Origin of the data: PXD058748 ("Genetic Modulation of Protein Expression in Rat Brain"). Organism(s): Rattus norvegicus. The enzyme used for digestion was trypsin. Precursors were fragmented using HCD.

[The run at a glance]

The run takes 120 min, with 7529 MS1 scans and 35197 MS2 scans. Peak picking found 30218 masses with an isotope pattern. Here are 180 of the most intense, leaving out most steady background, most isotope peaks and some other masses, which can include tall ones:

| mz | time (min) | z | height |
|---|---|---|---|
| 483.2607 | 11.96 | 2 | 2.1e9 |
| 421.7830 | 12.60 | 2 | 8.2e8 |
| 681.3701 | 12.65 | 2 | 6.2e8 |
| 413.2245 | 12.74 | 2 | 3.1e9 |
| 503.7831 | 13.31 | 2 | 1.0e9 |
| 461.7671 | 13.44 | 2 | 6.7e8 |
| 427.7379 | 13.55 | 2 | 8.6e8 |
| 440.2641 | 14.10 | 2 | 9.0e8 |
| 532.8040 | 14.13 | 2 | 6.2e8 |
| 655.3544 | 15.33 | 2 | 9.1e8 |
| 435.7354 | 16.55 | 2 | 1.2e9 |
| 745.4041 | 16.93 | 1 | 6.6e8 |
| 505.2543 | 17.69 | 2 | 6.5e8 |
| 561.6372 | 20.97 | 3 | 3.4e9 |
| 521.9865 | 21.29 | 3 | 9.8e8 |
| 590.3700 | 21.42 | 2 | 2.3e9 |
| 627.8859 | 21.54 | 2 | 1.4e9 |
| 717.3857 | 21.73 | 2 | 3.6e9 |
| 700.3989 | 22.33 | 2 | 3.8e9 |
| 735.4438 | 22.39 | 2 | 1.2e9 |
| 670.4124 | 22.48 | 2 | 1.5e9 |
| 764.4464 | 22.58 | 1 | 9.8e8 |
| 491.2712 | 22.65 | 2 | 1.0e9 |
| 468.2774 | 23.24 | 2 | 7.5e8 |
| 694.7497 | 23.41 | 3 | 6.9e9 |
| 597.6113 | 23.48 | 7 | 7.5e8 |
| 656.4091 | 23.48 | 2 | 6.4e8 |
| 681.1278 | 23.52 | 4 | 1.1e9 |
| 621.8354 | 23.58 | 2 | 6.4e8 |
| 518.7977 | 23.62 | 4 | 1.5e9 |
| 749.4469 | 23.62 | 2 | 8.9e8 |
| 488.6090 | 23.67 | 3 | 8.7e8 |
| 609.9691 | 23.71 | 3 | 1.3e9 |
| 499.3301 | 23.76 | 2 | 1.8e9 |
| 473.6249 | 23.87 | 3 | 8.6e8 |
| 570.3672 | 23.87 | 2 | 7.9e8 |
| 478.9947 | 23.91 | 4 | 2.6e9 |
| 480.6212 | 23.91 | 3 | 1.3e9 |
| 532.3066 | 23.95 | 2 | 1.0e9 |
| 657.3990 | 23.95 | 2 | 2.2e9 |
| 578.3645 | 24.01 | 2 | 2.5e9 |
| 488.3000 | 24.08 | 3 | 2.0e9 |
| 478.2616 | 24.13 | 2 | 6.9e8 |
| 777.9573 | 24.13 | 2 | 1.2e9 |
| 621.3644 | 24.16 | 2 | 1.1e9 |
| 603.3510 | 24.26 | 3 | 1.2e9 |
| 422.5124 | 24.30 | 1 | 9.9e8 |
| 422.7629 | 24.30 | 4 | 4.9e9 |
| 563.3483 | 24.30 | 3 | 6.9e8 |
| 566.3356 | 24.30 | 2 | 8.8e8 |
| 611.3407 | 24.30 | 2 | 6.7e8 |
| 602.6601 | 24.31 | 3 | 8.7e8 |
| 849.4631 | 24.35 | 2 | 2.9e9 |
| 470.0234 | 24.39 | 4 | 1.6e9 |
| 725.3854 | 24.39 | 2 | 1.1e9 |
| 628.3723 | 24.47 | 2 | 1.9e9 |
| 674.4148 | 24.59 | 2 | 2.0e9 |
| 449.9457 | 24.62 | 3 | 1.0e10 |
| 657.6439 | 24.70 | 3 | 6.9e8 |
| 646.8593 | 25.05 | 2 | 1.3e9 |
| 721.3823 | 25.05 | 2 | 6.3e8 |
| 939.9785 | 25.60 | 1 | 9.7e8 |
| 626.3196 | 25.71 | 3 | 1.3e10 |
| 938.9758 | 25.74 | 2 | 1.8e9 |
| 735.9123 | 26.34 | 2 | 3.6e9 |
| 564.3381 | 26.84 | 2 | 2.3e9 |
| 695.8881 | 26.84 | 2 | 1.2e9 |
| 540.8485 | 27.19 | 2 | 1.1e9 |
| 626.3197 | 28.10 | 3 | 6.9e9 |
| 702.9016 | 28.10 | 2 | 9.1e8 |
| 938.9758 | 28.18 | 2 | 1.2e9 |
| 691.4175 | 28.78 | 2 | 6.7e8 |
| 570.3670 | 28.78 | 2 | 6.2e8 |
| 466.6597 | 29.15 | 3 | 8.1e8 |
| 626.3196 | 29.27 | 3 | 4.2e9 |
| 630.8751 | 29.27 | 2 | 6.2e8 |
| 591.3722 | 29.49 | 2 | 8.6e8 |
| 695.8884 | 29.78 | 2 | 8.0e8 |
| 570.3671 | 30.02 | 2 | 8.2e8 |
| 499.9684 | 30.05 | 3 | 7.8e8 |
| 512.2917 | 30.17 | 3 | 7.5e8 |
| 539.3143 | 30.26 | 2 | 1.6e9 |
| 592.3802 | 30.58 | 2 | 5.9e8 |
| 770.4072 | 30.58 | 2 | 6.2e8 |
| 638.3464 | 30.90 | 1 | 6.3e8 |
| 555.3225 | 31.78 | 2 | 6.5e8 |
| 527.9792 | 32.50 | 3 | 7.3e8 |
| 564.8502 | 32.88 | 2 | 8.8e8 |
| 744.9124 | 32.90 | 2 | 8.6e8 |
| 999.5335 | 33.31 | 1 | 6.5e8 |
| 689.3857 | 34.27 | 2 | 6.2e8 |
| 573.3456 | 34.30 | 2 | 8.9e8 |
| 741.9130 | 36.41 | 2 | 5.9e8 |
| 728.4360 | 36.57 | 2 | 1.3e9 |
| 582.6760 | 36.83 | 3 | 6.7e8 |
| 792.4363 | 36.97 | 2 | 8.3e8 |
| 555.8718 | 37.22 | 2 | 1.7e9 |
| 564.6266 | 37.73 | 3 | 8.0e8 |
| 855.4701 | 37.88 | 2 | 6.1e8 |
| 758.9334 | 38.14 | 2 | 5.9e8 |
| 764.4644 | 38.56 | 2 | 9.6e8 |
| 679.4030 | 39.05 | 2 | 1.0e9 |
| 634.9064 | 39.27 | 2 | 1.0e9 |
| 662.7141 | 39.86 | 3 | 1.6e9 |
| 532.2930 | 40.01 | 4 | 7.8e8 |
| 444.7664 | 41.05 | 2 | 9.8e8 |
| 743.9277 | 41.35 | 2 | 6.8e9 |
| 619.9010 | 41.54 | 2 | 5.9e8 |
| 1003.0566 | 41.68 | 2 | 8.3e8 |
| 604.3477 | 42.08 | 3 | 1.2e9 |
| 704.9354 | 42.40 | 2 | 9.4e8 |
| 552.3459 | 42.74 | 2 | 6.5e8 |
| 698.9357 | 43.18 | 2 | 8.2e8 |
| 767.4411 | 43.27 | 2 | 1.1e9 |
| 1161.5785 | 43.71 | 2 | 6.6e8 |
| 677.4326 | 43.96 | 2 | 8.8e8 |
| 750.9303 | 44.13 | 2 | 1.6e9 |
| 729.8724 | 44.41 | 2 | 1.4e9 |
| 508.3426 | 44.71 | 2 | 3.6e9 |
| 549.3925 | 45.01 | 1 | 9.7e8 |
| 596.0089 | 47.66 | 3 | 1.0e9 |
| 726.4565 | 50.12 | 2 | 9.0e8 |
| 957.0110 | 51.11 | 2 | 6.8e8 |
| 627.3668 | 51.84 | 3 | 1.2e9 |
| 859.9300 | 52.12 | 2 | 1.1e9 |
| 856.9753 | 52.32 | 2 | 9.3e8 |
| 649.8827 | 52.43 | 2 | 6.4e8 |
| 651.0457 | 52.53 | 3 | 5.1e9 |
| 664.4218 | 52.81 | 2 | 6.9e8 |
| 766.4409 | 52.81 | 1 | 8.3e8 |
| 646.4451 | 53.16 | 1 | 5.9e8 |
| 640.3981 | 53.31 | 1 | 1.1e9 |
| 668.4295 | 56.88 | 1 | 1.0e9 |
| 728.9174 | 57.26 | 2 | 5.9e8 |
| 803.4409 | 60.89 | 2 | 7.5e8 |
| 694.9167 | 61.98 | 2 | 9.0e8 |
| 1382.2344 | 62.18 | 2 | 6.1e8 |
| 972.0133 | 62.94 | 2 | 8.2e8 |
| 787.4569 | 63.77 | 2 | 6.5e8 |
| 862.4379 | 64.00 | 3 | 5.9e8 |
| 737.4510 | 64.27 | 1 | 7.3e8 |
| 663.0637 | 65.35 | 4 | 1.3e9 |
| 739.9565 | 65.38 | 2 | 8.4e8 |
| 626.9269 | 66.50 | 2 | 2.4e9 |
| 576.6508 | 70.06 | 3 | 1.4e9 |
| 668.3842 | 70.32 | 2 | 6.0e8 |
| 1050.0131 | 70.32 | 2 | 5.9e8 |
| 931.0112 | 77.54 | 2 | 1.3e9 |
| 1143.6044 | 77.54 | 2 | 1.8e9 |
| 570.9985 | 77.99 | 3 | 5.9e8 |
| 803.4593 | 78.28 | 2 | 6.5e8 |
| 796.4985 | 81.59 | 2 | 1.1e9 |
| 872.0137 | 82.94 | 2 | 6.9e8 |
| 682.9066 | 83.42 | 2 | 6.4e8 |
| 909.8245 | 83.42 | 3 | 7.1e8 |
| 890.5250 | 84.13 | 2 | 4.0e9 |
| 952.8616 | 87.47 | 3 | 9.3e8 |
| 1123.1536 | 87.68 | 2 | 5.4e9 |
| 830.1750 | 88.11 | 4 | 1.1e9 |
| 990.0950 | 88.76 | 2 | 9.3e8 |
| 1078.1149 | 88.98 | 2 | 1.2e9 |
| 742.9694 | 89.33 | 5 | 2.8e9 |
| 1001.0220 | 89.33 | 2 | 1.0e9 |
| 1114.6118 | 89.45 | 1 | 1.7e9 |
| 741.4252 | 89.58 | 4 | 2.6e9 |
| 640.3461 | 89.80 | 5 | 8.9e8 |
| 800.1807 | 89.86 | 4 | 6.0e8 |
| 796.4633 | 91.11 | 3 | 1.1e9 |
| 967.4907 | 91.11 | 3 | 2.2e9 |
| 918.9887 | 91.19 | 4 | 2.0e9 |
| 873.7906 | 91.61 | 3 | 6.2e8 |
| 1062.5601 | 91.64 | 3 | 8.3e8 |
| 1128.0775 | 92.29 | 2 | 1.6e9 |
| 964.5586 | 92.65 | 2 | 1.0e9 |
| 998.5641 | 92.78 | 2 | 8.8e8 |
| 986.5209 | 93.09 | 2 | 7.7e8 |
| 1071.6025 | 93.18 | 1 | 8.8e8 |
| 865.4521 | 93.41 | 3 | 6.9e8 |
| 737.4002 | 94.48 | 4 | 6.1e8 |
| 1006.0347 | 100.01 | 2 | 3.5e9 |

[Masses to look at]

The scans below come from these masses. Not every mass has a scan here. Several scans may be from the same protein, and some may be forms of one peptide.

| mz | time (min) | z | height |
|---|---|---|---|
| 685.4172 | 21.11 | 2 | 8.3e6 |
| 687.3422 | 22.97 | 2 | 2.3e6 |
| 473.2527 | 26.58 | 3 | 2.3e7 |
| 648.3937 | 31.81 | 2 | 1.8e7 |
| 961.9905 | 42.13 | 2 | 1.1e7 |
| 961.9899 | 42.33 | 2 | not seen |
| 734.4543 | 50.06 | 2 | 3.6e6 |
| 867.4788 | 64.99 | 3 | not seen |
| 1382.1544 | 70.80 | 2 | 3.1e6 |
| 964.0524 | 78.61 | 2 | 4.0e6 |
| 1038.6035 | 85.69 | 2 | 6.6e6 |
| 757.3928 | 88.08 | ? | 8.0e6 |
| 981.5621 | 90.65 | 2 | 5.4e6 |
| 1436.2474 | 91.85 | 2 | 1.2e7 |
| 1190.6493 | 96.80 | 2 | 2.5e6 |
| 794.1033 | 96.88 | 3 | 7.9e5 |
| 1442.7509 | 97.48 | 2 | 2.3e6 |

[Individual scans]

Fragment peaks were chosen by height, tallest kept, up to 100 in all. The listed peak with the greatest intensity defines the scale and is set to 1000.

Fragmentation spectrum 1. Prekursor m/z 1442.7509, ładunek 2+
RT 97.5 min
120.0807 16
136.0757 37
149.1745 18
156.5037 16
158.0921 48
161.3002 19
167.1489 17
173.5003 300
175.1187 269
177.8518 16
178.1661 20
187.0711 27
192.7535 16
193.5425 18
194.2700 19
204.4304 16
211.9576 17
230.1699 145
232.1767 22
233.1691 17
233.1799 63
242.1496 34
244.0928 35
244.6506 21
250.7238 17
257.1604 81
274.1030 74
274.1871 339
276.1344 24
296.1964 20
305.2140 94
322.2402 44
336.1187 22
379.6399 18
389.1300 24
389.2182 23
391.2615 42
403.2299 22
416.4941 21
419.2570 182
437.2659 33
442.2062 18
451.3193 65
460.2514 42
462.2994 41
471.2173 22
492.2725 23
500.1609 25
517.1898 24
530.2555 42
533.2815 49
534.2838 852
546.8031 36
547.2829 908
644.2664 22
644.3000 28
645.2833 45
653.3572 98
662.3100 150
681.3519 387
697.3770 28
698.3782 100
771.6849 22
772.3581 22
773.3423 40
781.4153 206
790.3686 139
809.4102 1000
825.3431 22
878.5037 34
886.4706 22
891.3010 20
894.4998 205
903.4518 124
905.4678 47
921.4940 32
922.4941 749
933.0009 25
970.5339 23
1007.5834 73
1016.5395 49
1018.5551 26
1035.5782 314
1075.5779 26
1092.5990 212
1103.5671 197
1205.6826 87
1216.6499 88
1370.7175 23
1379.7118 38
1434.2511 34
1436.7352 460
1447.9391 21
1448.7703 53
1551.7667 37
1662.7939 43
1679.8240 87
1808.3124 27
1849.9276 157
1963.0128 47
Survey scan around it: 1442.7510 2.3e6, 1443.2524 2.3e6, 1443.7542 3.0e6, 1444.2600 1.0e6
Explained peaks: y1+ +R 175.1187, y2+ +V 274.1871, y3+ +E 403.2299, y4+ +G 460.2514, y5+ +S 547.2829, y6+ +D 662.3100, y7+ +Q 790.3686, y8+ +L 903.4518, y9+ +L 1016.5395, y10+ +S 1103.5671, y11+ +L 1216.6499, y12+ +Y 1379.7118, y13+ +G 1436.7352, y14+ +D 1551.7667, y15+ +Q 1679.8240, y17+ +GI 1849.9276, y18+ +I 1963.0128, b1+ +[TMTpro]-N 419.2570, b2+ +D 534.2838, b3+ +F 681.3519, b4+ +Q 809.4102, b5+ +L 922.4941, b6+ +I 1035.5782, b7+ +G 1092.5990, b8+ +I 1205.6826, b10+ +QD 1448.7703, y1-NH3+ 158.0921, y2-NH3+ 257.1604, y5-NH3+ 530.2555, y6-H2O+ 644.3000, y6-NH3+ 645.2833, y7-H2O+ 772.3581, y7-NH3+ 773.3423, y15-NH3+ 1662.7939, b5-NH3+ 905.4678, b6-NH3+ 1018.5551, b7-NH3+ 1075.5779, a1+ 391.2615, a3+ 653.3572, a4+ 781.4153, a5+ 894.4998, a6+ 1007.5834, prec-NH3++ 1434.2511, int. GE 187.0711, int. QL 242.1496, int. QD 244.0928, int. SGE 274.1030, int. FQ 276.1344, int. DGY 336.1187, int. DSGE 389.1300, int. FQL 389.2182, Imm-F 120.0807, Imm-Y 136.0757, whole tag 305.2140
Candidates:
#1 [TMTpro]-NDFQLIGIQDGYLSLLQDSGEVR [secure, 99%]

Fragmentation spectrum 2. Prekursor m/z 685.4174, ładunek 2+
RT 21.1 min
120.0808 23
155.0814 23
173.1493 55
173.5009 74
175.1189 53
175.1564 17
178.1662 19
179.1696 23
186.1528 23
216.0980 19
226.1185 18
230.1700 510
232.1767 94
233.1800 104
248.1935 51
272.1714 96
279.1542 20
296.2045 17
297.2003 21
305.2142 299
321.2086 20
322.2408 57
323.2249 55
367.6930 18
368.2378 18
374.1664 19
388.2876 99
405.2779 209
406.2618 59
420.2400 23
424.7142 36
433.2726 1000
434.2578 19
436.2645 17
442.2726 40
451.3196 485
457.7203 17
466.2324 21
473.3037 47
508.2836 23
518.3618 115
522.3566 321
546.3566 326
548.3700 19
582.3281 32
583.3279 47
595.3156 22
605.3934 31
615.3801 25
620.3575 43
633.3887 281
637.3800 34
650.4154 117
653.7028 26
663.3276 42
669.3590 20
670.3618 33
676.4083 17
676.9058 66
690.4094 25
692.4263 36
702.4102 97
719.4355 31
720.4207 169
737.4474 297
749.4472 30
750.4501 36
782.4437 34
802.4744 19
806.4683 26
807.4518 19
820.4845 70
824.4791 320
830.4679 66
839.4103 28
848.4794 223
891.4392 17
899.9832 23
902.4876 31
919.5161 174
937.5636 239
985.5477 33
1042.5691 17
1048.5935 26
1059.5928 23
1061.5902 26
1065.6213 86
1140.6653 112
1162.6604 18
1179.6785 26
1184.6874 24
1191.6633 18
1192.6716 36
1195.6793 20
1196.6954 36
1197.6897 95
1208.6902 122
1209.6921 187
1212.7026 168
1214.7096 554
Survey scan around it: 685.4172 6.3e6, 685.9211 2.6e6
Explained peaks: y1+ +K[TMTpro] 451.3196, y2+ +A 522.3566, y3+ +Q 650.4154, y4+ +S 737.4474, y5+ +S 824.4791, y6+ +I 937.5636, b1+ +[TMTpro]-Q 433.2726, b2+ +I 546.3566, b3+ +S 633.3887, b4+ +S 720.4207, b5+ +Q 848.4794, b6+ +A 919.5161, y4-H2O+ 719.4355, y5-H2O+ 806.4683, y5-NH3+ 807.4518, b3-H2O+ 615.3801, b4-H2O+ 702.4102, b5-H2O+ 830.4679, b6-NH3+ 902.4876, a1+ 405.2779, a2+ 518.3618, a3+ 605.3934, a4+ 692.4263, a5+ 820.4845, prec-H2O++ 676.4083, prec-NH3++ 676.9058, int. SQ 216.0980, int. SSQA 374.1664, whole tag 305.2142
Candidates:
#1 [TMTpro]-QISSQAK[TMTpro] [secure, 99%]

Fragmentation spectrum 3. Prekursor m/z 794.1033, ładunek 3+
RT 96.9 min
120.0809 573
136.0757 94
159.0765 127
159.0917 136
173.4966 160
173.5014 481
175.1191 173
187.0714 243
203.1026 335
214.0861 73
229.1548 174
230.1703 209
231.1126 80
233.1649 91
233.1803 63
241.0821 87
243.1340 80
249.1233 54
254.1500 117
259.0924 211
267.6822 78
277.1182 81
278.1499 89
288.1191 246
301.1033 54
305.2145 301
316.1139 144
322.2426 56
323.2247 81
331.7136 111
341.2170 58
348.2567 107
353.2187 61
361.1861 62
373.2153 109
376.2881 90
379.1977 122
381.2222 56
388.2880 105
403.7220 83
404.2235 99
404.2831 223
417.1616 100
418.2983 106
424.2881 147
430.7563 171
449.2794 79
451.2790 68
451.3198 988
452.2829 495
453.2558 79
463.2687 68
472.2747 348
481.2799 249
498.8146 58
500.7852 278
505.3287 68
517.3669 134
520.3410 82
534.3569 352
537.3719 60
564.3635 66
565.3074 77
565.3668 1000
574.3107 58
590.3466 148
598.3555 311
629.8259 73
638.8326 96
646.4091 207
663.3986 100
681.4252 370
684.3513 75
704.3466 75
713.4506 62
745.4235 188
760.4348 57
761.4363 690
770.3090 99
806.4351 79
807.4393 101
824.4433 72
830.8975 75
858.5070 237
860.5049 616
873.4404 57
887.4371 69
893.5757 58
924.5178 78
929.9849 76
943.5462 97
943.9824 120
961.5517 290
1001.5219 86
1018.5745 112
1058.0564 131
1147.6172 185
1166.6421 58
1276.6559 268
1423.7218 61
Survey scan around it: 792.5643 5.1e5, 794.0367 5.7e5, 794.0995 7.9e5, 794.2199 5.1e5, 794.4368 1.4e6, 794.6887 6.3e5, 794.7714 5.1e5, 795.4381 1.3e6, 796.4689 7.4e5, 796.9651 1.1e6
Explained peaks: y1+ +K[TMTpro] 451.3198, y2+ +M[Oxidation] 598.3555, y3+ +F 745.4235, y3++ 373.2153, y4+ +L 858.5070, b1+ +[TMTpro]-V 404.2831, b2+ +L 517.3669, b3+ +E 646.4091, b4+ +D 761.4363, b5+ +V 860.5049, b6+ +T 961.5517, b7+ +G 1018.5745, b8+ +E 1147.6172, b9+ +E 1276.6559, b10+ +F 1423.7218, y2-CH4SO+ 534.3569, y3-CH4SO+ 681.4252, y3-CH4SO++ 341.2170, y5-CH4SO+ 893.5757, b6-H2O+ 943.5462, a1+ 376.2881, int. TGE 288.1191, int. GEE 316.1139, int. TGEE 417.1616, Imm-F 120.0809, whole tag 305.2145
Candidates:
#1 [TMTpro]-VLEDVTGEEFVLFM[Oxidation]K[TMTpro] [secure, 99%]

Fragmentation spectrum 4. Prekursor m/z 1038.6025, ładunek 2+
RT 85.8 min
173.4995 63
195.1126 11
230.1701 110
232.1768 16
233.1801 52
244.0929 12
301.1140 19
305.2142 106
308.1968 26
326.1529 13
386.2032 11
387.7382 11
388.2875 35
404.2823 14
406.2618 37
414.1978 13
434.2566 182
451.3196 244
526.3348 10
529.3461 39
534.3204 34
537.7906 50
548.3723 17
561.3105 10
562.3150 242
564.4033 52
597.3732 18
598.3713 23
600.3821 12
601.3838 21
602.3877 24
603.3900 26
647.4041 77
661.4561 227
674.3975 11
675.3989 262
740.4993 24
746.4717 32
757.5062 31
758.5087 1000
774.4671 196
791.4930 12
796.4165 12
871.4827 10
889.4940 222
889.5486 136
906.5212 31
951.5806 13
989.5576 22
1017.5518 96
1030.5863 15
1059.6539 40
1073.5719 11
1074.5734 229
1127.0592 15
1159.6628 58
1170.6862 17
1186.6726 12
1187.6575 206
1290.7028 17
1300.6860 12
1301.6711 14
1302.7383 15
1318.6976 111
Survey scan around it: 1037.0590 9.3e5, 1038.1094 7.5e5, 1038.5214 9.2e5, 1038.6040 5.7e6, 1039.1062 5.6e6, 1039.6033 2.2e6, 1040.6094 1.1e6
Explained peaks: y1+ +K[TMTpro] 451.3196, y2+ +L 564.4033, y3+ +P 661.4561, y4+ +P 758.5087, y5+ +M 889.5486, y7+ +GI 1059.6539, y9+ +DQ 1302.7383, b1+ +[TMTpro]-E 434.2566, b2+ +Q 562.3150, b3+ +L 675.3989, b4+ +V 774.4671, b5+ +D 889.4940, b6+ +Q 1017.5518, b7+ +G 1074.5734, b8+ +I 1187.6575, b9+ +M 1318.6976, y4-H2O+ 740.4993, y8-NH3+ 1170.6862, b5-H2O+ 871.4827, b9-H2O+ 1300.6860, b9-NH3+ 1301.6711, a1+ 406.2618, a2+ 534.3204, a3+ 647.4041, a4+ 746.4717, a6+ 989.5576, a8+ 1159.6628, a9+ 1290.7028, int. PP 195.1126, int. DQ 244.0929, int. DQG 301.1140, int. PPL 308.1968, int. MPP 326.1529, int. DQGI 414.1978, whole tag 305.2142
Candidates:
#1 [TMTpro]-EQLVDQGIMPPLK[TMTpro] [secure, 99%]

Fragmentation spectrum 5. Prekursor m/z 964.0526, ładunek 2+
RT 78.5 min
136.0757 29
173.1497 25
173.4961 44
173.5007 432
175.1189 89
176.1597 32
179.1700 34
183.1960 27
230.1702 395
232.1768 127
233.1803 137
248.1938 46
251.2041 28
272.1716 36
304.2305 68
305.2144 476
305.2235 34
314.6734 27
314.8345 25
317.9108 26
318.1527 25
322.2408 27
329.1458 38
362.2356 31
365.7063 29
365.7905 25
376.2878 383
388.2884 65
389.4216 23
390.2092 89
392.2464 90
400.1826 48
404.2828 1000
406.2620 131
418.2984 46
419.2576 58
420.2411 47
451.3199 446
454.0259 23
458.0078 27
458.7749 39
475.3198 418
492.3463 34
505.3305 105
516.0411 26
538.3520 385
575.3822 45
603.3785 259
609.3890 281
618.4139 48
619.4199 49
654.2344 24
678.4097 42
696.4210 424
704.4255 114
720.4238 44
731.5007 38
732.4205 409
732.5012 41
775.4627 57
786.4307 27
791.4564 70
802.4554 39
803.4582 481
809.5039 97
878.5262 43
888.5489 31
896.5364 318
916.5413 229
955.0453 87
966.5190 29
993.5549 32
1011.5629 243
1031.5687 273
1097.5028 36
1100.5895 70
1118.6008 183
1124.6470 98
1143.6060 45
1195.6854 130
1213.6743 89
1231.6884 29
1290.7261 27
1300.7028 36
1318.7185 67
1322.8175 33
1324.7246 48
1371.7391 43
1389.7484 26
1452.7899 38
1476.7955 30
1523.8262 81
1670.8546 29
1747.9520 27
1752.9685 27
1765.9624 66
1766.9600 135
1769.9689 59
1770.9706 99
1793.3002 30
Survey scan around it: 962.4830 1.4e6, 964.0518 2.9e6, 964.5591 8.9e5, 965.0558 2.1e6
Explained peaks: y1+ +K[TMTpro] 451.3199, y2+ +S 538.3520, y3+ +A 609.3890, y4+ +S 696.4210, y5+ +L 809.5039, y6+ +S 896.5364, y7+ +D 1011.5629, y8+ +I 1124.6470, y9+ +A 1195.6854, y10+ +E 1324.7246, y11+ +Q 1452.7899, y12+ +A 1523.8262, b1+ +[TMTpro]-V 404.2828, b2+ +A 475.3198, b3+ +Q 603.3785, b4+ +E 732.4205, b5+ +A 803.4582, b6+ +I 916.5413, b7+ +D 1031.5687, b8+ +S 1118.6008, b9+ +L 1231.6884, b10+ +S 1318.7185, b11+ +A 1389.7484, b12+ +S 1476.7955, y4-H2O+ 678.4097, y6-H2O+ 878.5262, y7-H2O+ 993.5549, b5-NH3+ 786.4307, b8-H2O+ 1100.5895, b9-H2O+ 1213.6743, b10-H2O+ 1300.7028, b11-H2O+ 1371.7391, a1+ 376.2878, a3+ 575.3822, a4+ 704.4255, a5+ 775.4627, a6+ 888.5489, a10+ 1290.7261, prec-H2O++ 955.0453, int. AQE 329.1458, int. AQEA 400.1826, whole tag 305.2144
Candidates:
#1 [TMTpro]-VAQEAIDSLSASK[TMTpro] [secure, 99%]

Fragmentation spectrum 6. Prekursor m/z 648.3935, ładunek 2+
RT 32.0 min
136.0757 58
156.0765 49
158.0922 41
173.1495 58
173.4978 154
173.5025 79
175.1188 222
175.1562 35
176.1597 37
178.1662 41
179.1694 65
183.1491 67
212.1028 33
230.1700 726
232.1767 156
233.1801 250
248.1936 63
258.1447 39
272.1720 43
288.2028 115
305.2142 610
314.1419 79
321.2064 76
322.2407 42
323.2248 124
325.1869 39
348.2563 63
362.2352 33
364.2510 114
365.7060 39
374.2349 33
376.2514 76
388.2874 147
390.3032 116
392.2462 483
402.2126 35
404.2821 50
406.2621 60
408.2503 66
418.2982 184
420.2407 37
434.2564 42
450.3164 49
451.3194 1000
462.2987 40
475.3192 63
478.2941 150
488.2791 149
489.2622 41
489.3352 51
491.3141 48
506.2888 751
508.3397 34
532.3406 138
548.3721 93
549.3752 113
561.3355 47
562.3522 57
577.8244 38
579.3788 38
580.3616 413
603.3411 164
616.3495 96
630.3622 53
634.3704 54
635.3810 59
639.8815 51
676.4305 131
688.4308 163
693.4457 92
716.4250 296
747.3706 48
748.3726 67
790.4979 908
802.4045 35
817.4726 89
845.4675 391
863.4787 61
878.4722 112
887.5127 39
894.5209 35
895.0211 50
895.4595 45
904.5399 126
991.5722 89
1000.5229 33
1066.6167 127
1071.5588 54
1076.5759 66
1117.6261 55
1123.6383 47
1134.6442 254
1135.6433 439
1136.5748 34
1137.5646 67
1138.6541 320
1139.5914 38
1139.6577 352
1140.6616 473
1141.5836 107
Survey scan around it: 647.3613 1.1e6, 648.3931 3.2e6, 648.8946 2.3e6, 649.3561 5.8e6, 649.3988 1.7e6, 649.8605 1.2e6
Explained peaks: y1+ +K[TMTpro] 451.3194, y2+ +E 580.3616, y3+ +I 693.4457, y4+ +P 790.4979, b1+ +[TMTpro]-G 362.2352, b3+ +GS 506.2888, b4+ +P 603.3411, b5+ +I 716.4250, b6+ +E 845.4675, y2-H2O+ 562.3522, b3-H2O+ 488.2791, a3+ 478.2941, a5+ 688.4308, a6+ 817.4726, prec-NH3++ 639.8815, whole tag 305.2142
Candidates:
#1 [TMTpro]-GGSPIEK[TMTpro] [uncertain, 50%]
#2 anything else [uncertain, 50%]

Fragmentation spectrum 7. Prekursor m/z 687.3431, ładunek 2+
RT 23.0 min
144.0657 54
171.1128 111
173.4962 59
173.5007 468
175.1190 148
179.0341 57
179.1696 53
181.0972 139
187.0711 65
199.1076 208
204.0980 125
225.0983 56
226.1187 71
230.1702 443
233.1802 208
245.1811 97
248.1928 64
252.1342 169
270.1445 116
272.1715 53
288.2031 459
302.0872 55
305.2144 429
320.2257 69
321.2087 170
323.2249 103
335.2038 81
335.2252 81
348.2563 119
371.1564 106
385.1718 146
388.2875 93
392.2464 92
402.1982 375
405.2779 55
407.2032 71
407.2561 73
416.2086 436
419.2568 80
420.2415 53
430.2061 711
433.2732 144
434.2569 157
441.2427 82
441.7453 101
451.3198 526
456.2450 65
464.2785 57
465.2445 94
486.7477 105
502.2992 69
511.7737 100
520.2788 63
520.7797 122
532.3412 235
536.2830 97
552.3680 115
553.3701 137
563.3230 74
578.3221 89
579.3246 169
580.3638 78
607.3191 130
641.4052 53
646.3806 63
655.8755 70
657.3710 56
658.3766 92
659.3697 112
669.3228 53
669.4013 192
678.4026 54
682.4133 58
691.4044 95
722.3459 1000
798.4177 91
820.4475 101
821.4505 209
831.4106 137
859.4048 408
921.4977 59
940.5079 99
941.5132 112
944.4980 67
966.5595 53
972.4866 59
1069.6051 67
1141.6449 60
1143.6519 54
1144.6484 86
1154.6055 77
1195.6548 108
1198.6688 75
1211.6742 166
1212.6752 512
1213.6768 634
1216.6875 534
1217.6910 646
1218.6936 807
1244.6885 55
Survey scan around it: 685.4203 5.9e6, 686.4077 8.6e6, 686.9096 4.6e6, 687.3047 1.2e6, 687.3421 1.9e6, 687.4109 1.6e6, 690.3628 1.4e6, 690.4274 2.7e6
Explained peaks: y2+ +AN 204.0980, y4+ +PT 402.1982, b1+ +[TMTpro]-C[Carbamidomethyl] 465.2445, b2+ +A 536.2830, b3+ +A 607.3191, b4+ +D 722.3459, b5+ +H 859.4048, b5++ 430.2061, b6+ +L 972.4866, b6++ 486.7477, y2-NH3+ 187.0711, y4-NH3+ 385.1718, a3+ 579.3246, a5+ 831.4106, a6+ 944.4980, int. PTA-H2O 252.1342, int. PTA 270.1445, whole tag 305.2144
Candidates:
#1 [TMTpro]-C[Carbamidomethyl]AADHLPTAN [secure, 99%]

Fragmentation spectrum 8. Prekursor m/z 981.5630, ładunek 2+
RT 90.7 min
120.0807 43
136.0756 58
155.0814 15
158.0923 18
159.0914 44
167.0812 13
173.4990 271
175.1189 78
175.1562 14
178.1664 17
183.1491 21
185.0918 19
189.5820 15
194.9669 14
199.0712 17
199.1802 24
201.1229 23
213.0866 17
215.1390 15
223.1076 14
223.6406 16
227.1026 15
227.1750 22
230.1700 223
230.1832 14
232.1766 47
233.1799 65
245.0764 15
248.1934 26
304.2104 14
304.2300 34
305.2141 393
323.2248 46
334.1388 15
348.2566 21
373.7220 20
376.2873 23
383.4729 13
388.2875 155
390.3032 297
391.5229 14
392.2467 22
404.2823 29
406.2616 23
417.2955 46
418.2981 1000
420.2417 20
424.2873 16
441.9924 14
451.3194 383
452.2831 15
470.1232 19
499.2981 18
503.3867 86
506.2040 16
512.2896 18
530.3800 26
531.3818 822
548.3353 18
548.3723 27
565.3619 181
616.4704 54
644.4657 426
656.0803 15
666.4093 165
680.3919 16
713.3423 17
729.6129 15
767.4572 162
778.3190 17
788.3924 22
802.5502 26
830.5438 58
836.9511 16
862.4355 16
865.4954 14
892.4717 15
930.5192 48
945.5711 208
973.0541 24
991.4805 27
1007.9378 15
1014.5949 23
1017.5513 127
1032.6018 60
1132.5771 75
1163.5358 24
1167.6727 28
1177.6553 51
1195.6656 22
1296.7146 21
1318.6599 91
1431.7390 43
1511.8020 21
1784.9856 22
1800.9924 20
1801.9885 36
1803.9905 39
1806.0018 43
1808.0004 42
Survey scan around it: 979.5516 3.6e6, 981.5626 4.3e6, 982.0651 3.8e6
Explained peaks: y1+ +K[TMTpro] 451.3194, y2+ +N 565.3619, y3+ +T 666.4093, y4+ +T 767.4572, y5+ +Y 930.5192, y6+ +S 1017.5513, y7+ +D 1132.5771, y8+ +W 1318.6599, y9+ +I 1431.7390, b1+ +[TMTpro]-L 418.2981, b2+ +I 531.3818, b3+ +I 644.4657, b4+ +W 830.5438, b5+ +D 945.5711, b6+ +S 1032.6018, b7+ +Y 1195.6656, b8+ +T 1296.7146, b10+ +TN 1511.8020, y2-NH3+ 548.3353, b6-H2O+ 1014.5949, b7-H2O+ 1177.6553, a1+ 390.3032, a2+ 503.3867, a3+ 616.4704, a4+ 802.5502, a7+ 1167.6727, prec-NH3++ 973.0541, int. II-CO 199.1802, int. II 227.1750, Imm-Y 136.0756, Imm-W 159.0914, whole tag 305.2141
Candidates:
#1 [TMTpro]-LIIWDSYTTNK[TMTpro] [secure, 99%]

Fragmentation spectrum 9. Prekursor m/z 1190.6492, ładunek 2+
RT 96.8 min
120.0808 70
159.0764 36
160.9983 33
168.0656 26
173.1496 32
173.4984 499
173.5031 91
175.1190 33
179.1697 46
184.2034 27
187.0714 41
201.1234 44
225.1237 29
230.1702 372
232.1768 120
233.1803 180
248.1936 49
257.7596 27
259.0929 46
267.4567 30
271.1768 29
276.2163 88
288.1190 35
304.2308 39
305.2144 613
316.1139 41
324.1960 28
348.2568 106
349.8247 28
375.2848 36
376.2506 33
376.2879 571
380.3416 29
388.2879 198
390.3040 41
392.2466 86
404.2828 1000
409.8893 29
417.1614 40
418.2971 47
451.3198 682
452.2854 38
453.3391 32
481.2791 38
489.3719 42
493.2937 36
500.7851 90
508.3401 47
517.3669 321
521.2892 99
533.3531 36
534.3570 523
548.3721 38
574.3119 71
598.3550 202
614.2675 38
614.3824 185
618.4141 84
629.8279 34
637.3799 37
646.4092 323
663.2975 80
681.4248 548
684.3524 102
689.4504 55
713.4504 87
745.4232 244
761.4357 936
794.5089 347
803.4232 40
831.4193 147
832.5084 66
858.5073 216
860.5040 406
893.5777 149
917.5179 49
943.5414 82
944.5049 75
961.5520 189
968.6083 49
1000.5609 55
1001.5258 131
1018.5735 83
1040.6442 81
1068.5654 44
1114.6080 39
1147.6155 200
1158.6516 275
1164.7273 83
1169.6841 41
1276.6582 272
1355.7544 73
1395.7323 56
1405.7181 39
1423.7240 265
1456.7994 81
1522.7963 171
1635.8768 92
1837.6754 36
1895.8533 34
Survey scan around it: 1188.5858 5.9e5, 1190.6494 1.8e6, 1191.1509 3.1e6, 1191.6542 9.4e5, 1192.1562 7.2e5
The same neutral mass as scan 3, in a different charge state and at about the same time. Recurring here: scan 3's b7+, b8+, b9+, b10+, y1+, y2+, y3+ and y4+.
Explained peaks: y1+ +K[TMTpro] 451.3198, y2+ +M[Oxidation] 598.3550, y3+ +F 745.4232, y4+ +L 858.5073, b1+ +[TMTpro]-V 404.2828, b2+ +L 517.3669, b3+ +E 646.4092, b4+ +D 761.4357, b5+ +V 860.5040, b6+ +T 961.5520, b7+ +G 1018.5735, b8+ +E 1147.6155, b9+ +E 1276.6582, b10+ +F 1423.7240, b11+ +V 1522.7963, b12+ +L 1635.8768, y2-CH4SO+ 534.3570, y3-CH4SO+ 681.4248, y4-CH4SO+ 794.5089, y5-CH4SO+ 893.5777, y6-CH4SO+ 1040.6442, y7-CH4SO+ 1169.6841, y9-CH4SO+ 1355.7544, y10-CH4SO+ 1456.7994, b6-H2O+ 943.5414, b7-H2O+ 1000.5609, b10-H2O+ 1405.7181, a1+ 376.2879, a2+ 489.3719, a3+ 618.4141, a5+ 832.5084, a10+ 1395.7323, prec-CH4SO++ 1158.6516, int. TG 159.0764, int. GE 187.0714, int. VT 201.1234, int. EE 259.0929, int. TGE 288.1190, int. GEE 316.1139, int. TGEE 417.1614, Imm-F 120.0808, whole tag 305.2144
Candidates:
#1 [TMTpro]-VLEDVTGEEFVLFM[Oxidation]K[TMTpro] [secure, 99%]

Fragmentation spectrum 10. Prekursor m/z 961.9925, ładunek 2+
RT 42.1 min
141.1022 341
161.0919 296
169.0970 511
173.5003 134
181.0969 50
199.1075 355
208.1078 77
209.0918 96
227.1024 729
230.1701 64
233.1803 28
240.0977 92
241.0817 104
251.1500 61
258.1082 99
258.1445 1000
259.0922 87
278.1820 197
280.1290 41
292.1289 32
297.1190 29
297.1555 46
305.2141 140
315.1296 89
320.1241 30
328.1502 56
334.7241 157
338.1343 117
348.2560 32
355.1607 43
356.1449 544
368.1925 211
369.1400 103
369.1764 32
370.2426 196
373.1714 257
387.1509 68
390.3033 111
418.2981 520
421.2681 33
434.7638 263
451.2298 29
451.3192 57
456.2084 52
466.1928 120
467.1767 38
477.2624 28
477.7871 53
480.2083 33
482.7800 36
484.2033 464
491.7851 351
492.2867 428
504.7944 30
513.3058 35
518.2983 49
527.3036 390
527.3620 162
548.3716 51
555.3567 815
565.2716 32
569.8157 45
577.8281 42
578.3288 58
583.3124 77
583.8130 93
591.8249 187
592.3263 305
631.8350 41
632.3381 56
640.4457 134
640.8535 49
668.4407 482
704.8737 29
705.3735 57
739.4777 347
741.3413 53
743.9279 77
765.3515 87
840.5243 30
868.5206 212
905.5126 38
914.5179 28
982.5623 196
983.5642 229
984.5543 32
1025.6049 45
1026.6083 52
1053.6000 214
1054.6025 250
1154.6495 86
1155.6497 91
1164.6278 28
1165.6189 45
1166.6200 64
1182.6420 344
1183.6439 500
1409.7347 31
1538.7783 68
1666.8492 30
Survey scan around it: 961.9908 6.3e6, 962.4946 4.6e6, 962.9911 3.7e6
Explained peaks: y2+ +AA 161.0919, y3+ +P 258.1445, y7+ 741.3413, b1+ +[TMTpro]-L 418.2981, b2+ +H 555.3567, b3+ +L 668.4407, b4+ +A 739.4777, b5+ +E 868.5206, b6+ +N 982.5623, b7+ +A 1053.6000, b7++ 527.3036, b8+ +E 1182.6420, b8++ 591.8249, b10++ +PE 704.8737, y4-H2O+ 368.1925, y4-NH3+ 369.1764, b7-H2O++ 518.2983, b8-H2O+ 1164.6278, b8-NH3+ 1165.6189, b8-NH3++ 583.3124, b9-NH3++ 631.8350, a1+ 390.3033, a2+ 527.3620, a3+ 640.4457, a5+ 840.5243, a7+ 1025.6049, a8+ 1154.6495, int. AEN-H2O 297.1190, int. QPA 297.1555, int. AEN 315.1296, int. EPE-H2O 338.1343, int. EQP 355.1607, int. EPE 356.1449, int. EEQ-H2O 369.1400, int. EEQ 387.1509, int. HLAE 451.2298, int. PEEQ 484.2033, whole tag 305.2141, b8-NH3++ M+1 583.8130, b9-NH3++ M+1 632.3381, b6+ M+1 983.5642, a7+ M+1 1026.6083, b7+ M+1 1054.6025, a8+ M+1 1155.6497, b8-NH3+ M+1 1166.6200, b8+ M+1 1183.6439
Candidates:
#1 [TMTpro]-LHLAENAEPEEQPAA [secure, 99%]

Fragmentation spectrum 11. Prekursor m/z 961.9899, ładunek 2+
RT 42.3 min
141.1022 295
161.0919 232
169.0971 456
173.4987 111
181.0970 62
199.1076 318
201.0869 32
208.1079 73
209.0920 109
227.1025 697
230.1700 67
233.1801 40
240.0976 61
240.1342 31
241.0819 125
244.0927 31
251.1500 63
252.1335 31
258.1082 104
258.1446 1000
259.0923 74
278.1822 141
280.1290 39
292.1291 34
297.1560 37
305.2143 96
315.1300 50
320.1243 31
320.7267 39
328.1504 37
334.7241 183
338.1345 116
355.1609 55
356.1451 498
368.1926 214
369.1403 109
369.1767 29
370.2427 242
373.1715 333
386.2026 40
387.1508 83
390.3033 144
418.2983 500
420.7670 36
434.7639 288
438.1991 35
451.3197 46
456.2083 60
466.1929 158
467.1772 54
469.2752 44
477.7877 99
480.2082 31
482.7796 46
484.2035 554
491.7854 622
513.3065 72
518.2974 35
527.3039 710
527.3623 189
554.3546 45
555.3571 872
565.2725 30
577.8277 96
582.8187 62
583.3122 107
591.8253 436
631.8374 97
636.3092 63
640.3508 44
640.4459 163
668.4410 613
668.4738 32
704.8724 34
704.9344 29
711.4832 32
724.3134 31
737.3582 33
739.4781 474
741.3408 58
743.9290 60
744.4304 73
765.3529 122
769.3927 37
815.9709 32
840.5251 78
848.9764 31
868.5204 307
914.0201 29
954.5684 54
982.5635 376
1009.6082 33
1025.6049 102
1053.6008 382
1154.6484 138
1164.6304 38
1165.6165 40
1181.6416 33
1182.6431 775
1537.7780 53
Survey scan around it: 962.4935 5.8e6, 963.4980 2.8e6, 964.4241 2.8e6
Same precursor as scan 10 and at about the same time. The peaks in common include that scan's b7+, b7++, b8+, b8++, b10++, y2+, y3+ and y7+.
Explained peaks: y2+ +AA 161.0919, y3+ +P 258.1446, y4+ +Q 386.2026, y7+ +PEE 741.3408, b1+ +[TMTpro]-L 418.2983, b2+ +H 555.3571, b3+ +L 668.4410, b4+ +A 739.4781, b5+ +E 868.5204, b6+ +N 982.5635, b7+ +A 1053.6008, b7++ 527.3039, b8+ +E 1182.6431, b8++ 591.8253, b9++ +P 640.3508, b10++ +E 704.8724, b11+ +E 1537.7780, b11++ 769.3927, y3-H2O+ 240.1342, y4-H2O+ 368.1926, y4-NH3+ 369.1767, y7-NH3+ 724.3134, b7-H2O++ 518.2974, b8-H2O+ 1164.6304, b8-NH3+ 1165.6165, b8-H2O++ 582.8187, b8-NH3++ 583.3122, b9-NH3++ 631.8374, a1+ 390.3033, a2+ 527.3623, a3+ 640.4459, a4+ 711.4832, a5+ 840.5251, a6+ 954.5684, a7+ 1025.6049, a8+ 1154.6484, int. PA-CO 141.1022, int. PA 169.0971, int. EP-CO 199.1076, int. AE 201.0869, int. EP-H2O 209.0920, int. EP 227.1025, int. EQ-H2O 240.0976, int. EE-H2O 241.0819, int. EN 244.0927, int. HL 251.1500, int. EQ 258.1082, int. EE 259.0923, int. QPA 297.1560, int. AEN 315.1300, int. EPE-H2O 338.1345, int. EQP 355.1609, int. EPE 356.1451, int. EEQ-H2O 369.1403, int. EEQ 387.1508, int. PEEQ 484.2035, whole tag 305.2143
Candidates:
#1 [TMTpro]-LHLAENAEPEEQPAA [secure, 99%]

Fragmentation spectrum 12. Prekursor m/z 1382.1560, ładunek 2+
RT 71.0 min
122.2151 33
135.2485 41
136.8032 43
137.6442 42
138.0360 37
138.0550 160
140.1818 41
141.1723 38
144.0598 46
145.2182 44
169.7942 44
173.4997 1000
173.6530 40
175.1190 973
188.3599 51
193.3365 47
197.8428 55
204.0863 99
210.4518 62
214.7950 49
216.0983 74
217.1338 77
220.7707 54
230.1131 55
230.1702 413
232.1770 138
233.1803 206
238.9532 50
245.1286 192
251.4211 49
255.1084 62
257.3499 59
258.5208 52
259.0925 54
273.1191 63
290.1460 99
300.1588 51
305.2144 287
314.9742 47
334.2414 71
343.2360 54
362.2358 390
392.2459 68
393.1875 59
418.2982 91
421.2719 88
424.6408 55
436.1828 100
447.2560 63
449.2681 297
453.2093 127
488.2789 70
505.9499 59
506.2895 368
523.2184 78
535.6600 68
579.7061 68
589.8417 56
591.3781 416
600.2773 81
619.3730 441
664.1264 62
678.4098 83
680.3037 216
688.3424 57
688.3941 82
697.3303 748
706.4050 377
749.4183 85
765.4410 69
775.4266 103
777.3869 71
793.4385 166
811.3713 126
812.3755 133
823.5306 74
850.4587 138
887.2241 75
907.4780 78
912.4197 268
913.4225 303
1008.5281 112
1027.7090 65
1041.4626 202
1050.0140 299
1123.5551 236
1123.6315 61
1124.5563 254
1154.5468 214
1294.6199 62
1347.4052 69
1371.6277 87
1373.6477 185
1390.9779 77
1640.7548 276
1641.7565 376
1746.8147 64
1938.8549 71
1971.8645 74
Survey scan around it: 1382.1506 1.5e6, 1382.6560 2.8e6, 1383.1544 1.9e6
Explained peaks: y1+ +R 175.1190, y2+ +D 290.1460, y3+ +Y 453.2093, y4+ +F 600.2773, y5+ +P 697.3303, y6+ +N 811.3713, y7+ +T 912.4197, y8+ +E 1041.4626, y9+ +L 1154.5468, y15+ 1640.7548, b1+ +[TMTpro]-G 362.2358, b2+ +S 449.2681, b3+ +G 506.2895, b4+ +L 619.3730, b5+ +S 706.4050, b6+ +S 793.4385, b7+ +G 850.4587, b8+ +G 907.4780, b9+ +T 1008.5281, b10+ +D 1123.5551, b13+ +GGG 1294.6199, y2-NH3+ 273.1191, y3-NH3+ 436.1828, y5-NH3+ 680.3037, y15-NH3++ 812.3755, b3-H2O+ 488.2789, b5-H2O+ 688.3941, b6-H2O+ 775.4266, a1+ 334.2414, a2+ 421.2719, a4+ 591.3781, a5+ 678.4098, a6+ 765.4410, prec-NH3++ 1373.6477, int. TN 216.0983, int. PF-CO 217.1338, int. PF 245.1286, int. PFYD 523.2184, whole tag 305.2144, y7+ M+1 913.4225, b10+ M+1 1124.5563, y15+ M+1 1641.7565
Candidates:
#1 [TMTpro]-GSGLSSGGTDGGGVSELETNPFYDR [secure, 99%]

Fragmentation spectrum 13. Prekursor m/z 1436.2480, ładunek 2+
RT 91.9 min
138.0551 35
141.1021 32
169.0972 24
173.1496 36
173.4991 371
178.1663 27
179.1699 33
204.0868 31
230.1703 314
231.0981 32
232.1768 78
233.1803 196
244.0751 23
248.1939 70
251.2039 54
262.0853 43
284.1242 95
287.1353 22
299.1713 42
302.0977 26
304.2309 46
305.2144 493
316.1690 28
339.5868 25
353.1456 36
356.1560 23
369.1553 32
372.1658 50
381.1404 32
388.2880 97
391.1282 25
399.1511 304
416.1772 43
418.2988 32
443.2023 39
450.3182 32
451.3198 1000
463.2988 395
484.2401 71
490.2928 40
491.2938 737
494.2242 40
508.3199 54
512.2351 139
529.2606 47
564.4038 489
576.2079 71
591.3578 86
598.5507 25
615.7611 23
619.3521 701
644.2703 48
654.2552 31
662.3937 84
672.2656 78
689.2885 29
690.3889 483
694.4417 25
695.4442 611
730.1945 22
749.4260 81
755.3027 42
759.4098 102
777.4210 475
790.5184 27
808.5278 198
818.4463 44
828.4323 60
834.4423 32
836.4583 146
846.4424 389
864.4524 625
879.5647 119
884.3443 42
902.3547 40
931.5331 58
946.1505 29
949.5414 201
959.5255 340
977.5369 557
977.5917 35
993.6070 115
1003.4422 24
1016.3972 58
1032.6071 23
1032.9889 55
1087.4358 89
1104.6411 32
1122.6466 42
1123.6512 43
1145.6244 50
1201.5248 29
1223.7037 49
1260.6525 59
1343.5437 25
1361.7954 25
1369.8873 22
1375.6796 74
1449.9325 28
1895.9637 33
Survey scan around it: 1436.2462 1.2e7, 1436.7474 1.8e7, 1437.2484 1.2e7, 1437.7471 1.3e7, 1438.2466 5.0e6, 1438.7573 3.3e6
Explained peaks: y1+ +K[TMTpro] 451.3198, y2+ +L 564.4038, y3+ +M 695.4442, y4+ +I 808.5278, y5+ +A 879.5647, y6+ +N 993.6070, y7+ +E 1122.6466, y8+ +T 1223.7037, b1+ +[TMTpro]-W 491.2938, b2+ +Q 619.3521, b3+ +A 690.3889, b4+ +S 777.4210, b5+ +S 864.4524, b6+ +L 977.5369, b8+ +PA 1145.6244, b9+ +D 1260.6525, b10+ +D 1375.6796, y4-H2O+ 790.5184, y7-H2O+ 1104.6411, b4-H2O+ 759.4098, b5-H2O+ 846.4424, b6-H2O+ 959.5255, a1+ 463.2988, a2+ 591.3578, a3+ 662.3937, a4+ 749.4260, a5+ 836.4583, a6+ 949.5414, int. PA-CO 141.1021, int. PA 169.0972, int. TE 231.0981, int. C[Carbamidomethyl]T-H2O 244.0751, int. C[Carbamidomethyl]T 262.0853, int. PAD 284.1242, int. QAS 287.1353, int. NAI 299.1713, int. ADD 302.0977, int. AIM 316.1690, int. C[Carbamidomethyl]TE 391.1282, int. PADD 399.1511, int. TENA 416.1772, int. PADDL 512.2351, int. PADDLC[Carbamidomethyl] 672.2656, whole tag 305.2144, y7+ M+1 1123.6512
Candidates:
#1 [TMTpro]-WQASSLPADDLC[Carbamidomethyl]TENAIMLK[TMTpro] [secure, 99%]

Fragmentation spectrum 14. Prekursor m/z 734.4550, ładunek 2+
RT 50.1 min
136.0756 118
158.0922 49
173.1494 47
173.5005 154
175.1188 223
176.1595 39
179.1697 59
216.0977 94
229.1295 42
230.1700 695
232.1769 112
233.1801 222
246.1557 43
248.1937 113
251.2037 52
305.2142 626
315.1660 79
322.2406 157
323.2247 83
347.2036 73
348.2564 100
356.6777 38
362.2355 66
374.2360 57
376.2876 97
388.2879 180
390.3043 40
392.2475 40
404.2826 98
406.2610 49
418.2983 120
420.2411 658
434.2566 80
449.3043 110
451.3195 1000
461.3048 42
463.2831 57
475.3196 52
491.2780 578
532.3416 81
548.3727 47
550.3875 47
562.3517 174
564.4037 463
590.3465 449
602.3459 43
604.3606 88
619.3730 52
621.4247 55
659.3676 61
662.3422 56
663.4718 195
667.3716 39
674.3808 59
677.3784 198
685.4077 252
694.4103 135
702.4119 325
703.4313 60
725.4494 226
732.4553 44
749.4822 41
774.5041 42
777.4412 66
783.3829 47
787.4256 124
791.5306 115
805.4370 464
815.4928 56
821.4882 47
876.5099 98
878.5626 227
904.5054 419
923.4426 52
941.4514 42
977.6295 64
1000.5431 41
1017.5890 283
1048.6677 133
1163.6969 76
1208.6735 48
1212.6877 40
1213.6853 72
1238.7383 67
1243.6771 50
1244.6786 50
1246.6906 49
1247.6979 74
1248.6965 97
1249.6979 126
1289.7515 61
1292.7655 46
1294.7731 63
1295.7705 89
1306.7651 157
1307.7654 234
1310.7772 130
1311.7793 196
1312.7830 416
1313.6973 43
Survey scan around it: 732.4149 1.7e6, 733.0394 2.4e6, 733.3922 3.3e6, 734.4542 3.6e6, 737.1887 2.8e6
Explained peaks: y1+ +K[TMTpro] 451.3195, y2+ +L 564.4037, y3+ +V 663.4718, y4+ +Q 791.5306, y5+ +S 878.5626, y6+ +V 977.6295, y7+ +A 1048.6677, b1+ +[TMTpro]-D 420.2411, b2+ +A 491.2780, b3+ +V 590.3465, b4+ +S 677.3784, b5+ +Q 805.4370, b6+ +V 904.5054, b7+ +L 1017.5890, y4-NH3+ 774.5041, b4-H2O+ 659.3676, b5-H2O+ 787.4256, a1+ 392.2475, a2+ 463.2831, a3+ 562.3517, a5+ 777.4412, a6+ 876.5099, prec-H2O++ 725.4494, int. SQ 216.0977, int. VSQ 315.1660, whole tag 305.2142
Candidates:
#1 [TMTpro]-DAVSQVLK[TMTpro] [secure, 99%]

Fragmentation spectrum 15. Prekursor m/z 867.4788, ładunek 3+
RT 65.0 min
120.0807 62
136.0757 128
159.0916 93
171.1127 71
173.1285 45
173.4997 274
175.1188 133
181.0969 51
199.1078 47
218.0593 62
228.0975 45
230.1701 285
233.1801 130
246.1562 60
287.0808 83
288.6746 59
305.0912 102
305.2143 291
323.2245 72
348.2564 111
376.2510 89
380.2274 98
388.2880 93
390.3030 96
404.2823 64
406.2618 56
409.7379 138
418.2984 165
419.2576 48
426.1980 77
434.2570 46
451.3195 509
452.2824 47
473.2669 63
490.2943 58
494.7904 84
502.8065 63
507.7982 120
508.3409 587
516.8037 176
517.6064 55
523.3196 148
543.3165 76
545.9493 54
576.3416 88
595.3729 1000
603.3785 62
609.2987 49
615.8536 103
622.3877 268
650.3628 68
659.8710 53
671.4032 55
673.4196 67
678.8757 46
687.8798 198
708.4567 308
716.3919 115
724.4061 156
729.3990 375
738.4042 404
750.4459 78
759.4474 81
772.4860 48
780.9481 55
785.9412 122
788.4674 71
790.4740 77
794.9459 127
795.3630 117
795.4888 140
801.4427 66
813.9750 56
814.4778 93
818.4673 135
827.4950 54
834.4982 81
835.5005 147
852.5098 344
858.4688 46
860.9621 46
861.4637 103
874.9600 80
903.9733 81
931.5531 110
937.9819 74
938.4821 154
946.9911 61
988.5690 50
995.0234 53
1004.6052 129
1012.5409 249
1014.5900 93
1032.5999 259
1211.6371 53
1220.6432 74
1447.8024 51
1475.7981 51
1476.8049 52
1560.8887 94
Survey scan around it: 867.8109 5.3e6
Explained peaks: y1+ +K[TMTpro] 451.3195, y2+ +G 508.3409, y3+ +S 595.3729, y4+ +L 708.4567, y5+ +S 795.4888, y6+ +G 852.5098, y7+ +C[Carbamidomethyl] 1012.5409, b2+ +[TMTpro]-RD 576.3416, b2++ 288.6746, b4+ +LE 818.4673, b4++ 409.7379, b5+ +L 931.5531, b6+ +T 1032.5999, b6++ 516.8037, b8++ +PT 615.8536, b10++ +SG 687.8798, b11+ +T 1475.7981, b11++ 738.4042, b12++ +L 794.9459, b13++ +C[Carbamidomethyl] 874.9600, b15++ +GS 946.9911, y6-H2O+ 834.4982, b4-NH3+ 801.4427, b6-H2O+ 1014.5900, b6-H2O++ 507.7982, b9-H2O++ 650.3628, b10-H2O++ 678.8757, b11-H2O++ 729.3990, b12-H2O++ 785.9412, b15-H2O++ 937.9819, b15-NH3++ 938.4821, b16-NH3++ 995.0234, a4+ 790.4740, a6+ 1004.6052, a11+ 1447.8024, int. TP-CO 171.1127, int. TP-H2O 181.0969, int. TP 199.1078, int. C[Carbamidomethyl]G 218.0593, int. C[Carbamidomethyl]GS-H2O 287.0808, int. C[Carbamidomethyl]GS 305.0912, whole tag 305.2143, b11+ M+1 1476.8049
Candidates:
#1 [TMTpro]-RDLELTPTSGTLC[Carbamidomethyl]GSLSGK[TMTpro] [secure, 99%]

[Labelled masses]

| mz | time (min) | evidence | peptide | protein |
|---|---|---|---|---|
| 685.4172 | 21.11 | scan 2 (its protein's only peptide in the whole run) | [TMTpro]-QISSQAK[TMTpro] | Gla (rests on one peptide) |
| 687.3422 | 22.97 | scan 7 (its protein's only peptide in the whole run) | [TMTpro]-C[Carbamidomethyl]AADHLPTAN | Sumf1 (rests on one peptide) |
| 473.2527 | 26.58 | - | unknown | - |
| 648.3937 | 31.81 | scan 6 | [TMTpro]-GGSPIEK[TMTpro] (only a guess) | - |
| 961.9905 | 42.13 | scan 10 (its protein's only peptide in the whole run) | [TMTpro]-LHLAENAEPEEQPAA | Ccdc28b (rests on one peptide) |
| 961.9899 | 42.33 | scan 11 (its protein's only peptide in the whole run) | [TMTpro]-LHLAENAEPEEQPAA | Ccdc28b (rests on one peptide) |
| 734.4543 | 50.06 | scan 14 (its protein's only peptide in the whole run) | [TMTpro]-DAVSQVLK[TMTpro] | Sox8 (rests on one peptide) |
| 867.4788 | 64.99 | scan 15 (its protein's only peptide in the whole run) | [TMTpro]-RDLELTPTSGTLC[Carbamidomethyl]GSLSGK[TMTpro] | Mpp2 (rests on one peptide) |
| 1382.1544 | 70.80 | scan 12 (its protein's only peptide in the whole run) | [TMTpro]-GSGLSSGGTDGGGVSELETNPFYDR | Atpaf1 (rests on one peptide) |
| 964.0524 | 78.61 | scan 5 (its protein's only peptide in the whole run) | [TMTpro]-VAQEAIDSLSASK[TMTpro] | Dstyk (rests on one peptide) |
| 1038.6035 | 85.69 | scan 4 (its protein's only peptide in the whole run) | [TMTpro]-EQLVDQGIMPPLK[TMTpro] | Mrtfb (rests on one peptide) |
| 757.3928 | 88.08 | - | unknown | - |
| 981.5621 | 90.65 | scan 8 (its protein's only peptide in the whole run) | [TMTpro]-LIIWDSYTTNK[TMTpro] | Gnb2 (or a close relative) (rests on one peptide) |
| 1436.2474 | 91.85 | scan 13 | [TMTpro]-WQASSLPADDLC[Carbamidomethyl]TENAIMLK[TMTpro] | Dync1h1 |
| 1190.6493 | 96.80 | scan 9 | [TMTpro]-VLEDVTGEEFVLFM[Oxidation]K[TMTpro] | Api5 |
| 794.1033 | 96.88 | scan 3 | [TMTpro]-VLEDVTGEEFVLFM[Oxidation]K[TMTpro] | Api5 |
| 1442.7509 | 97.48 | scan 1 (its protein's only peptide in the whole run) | [TMTpro]-NDFQLIGIQDGYLSLLQDSGEVR | Eif5a (rests on one peptide) |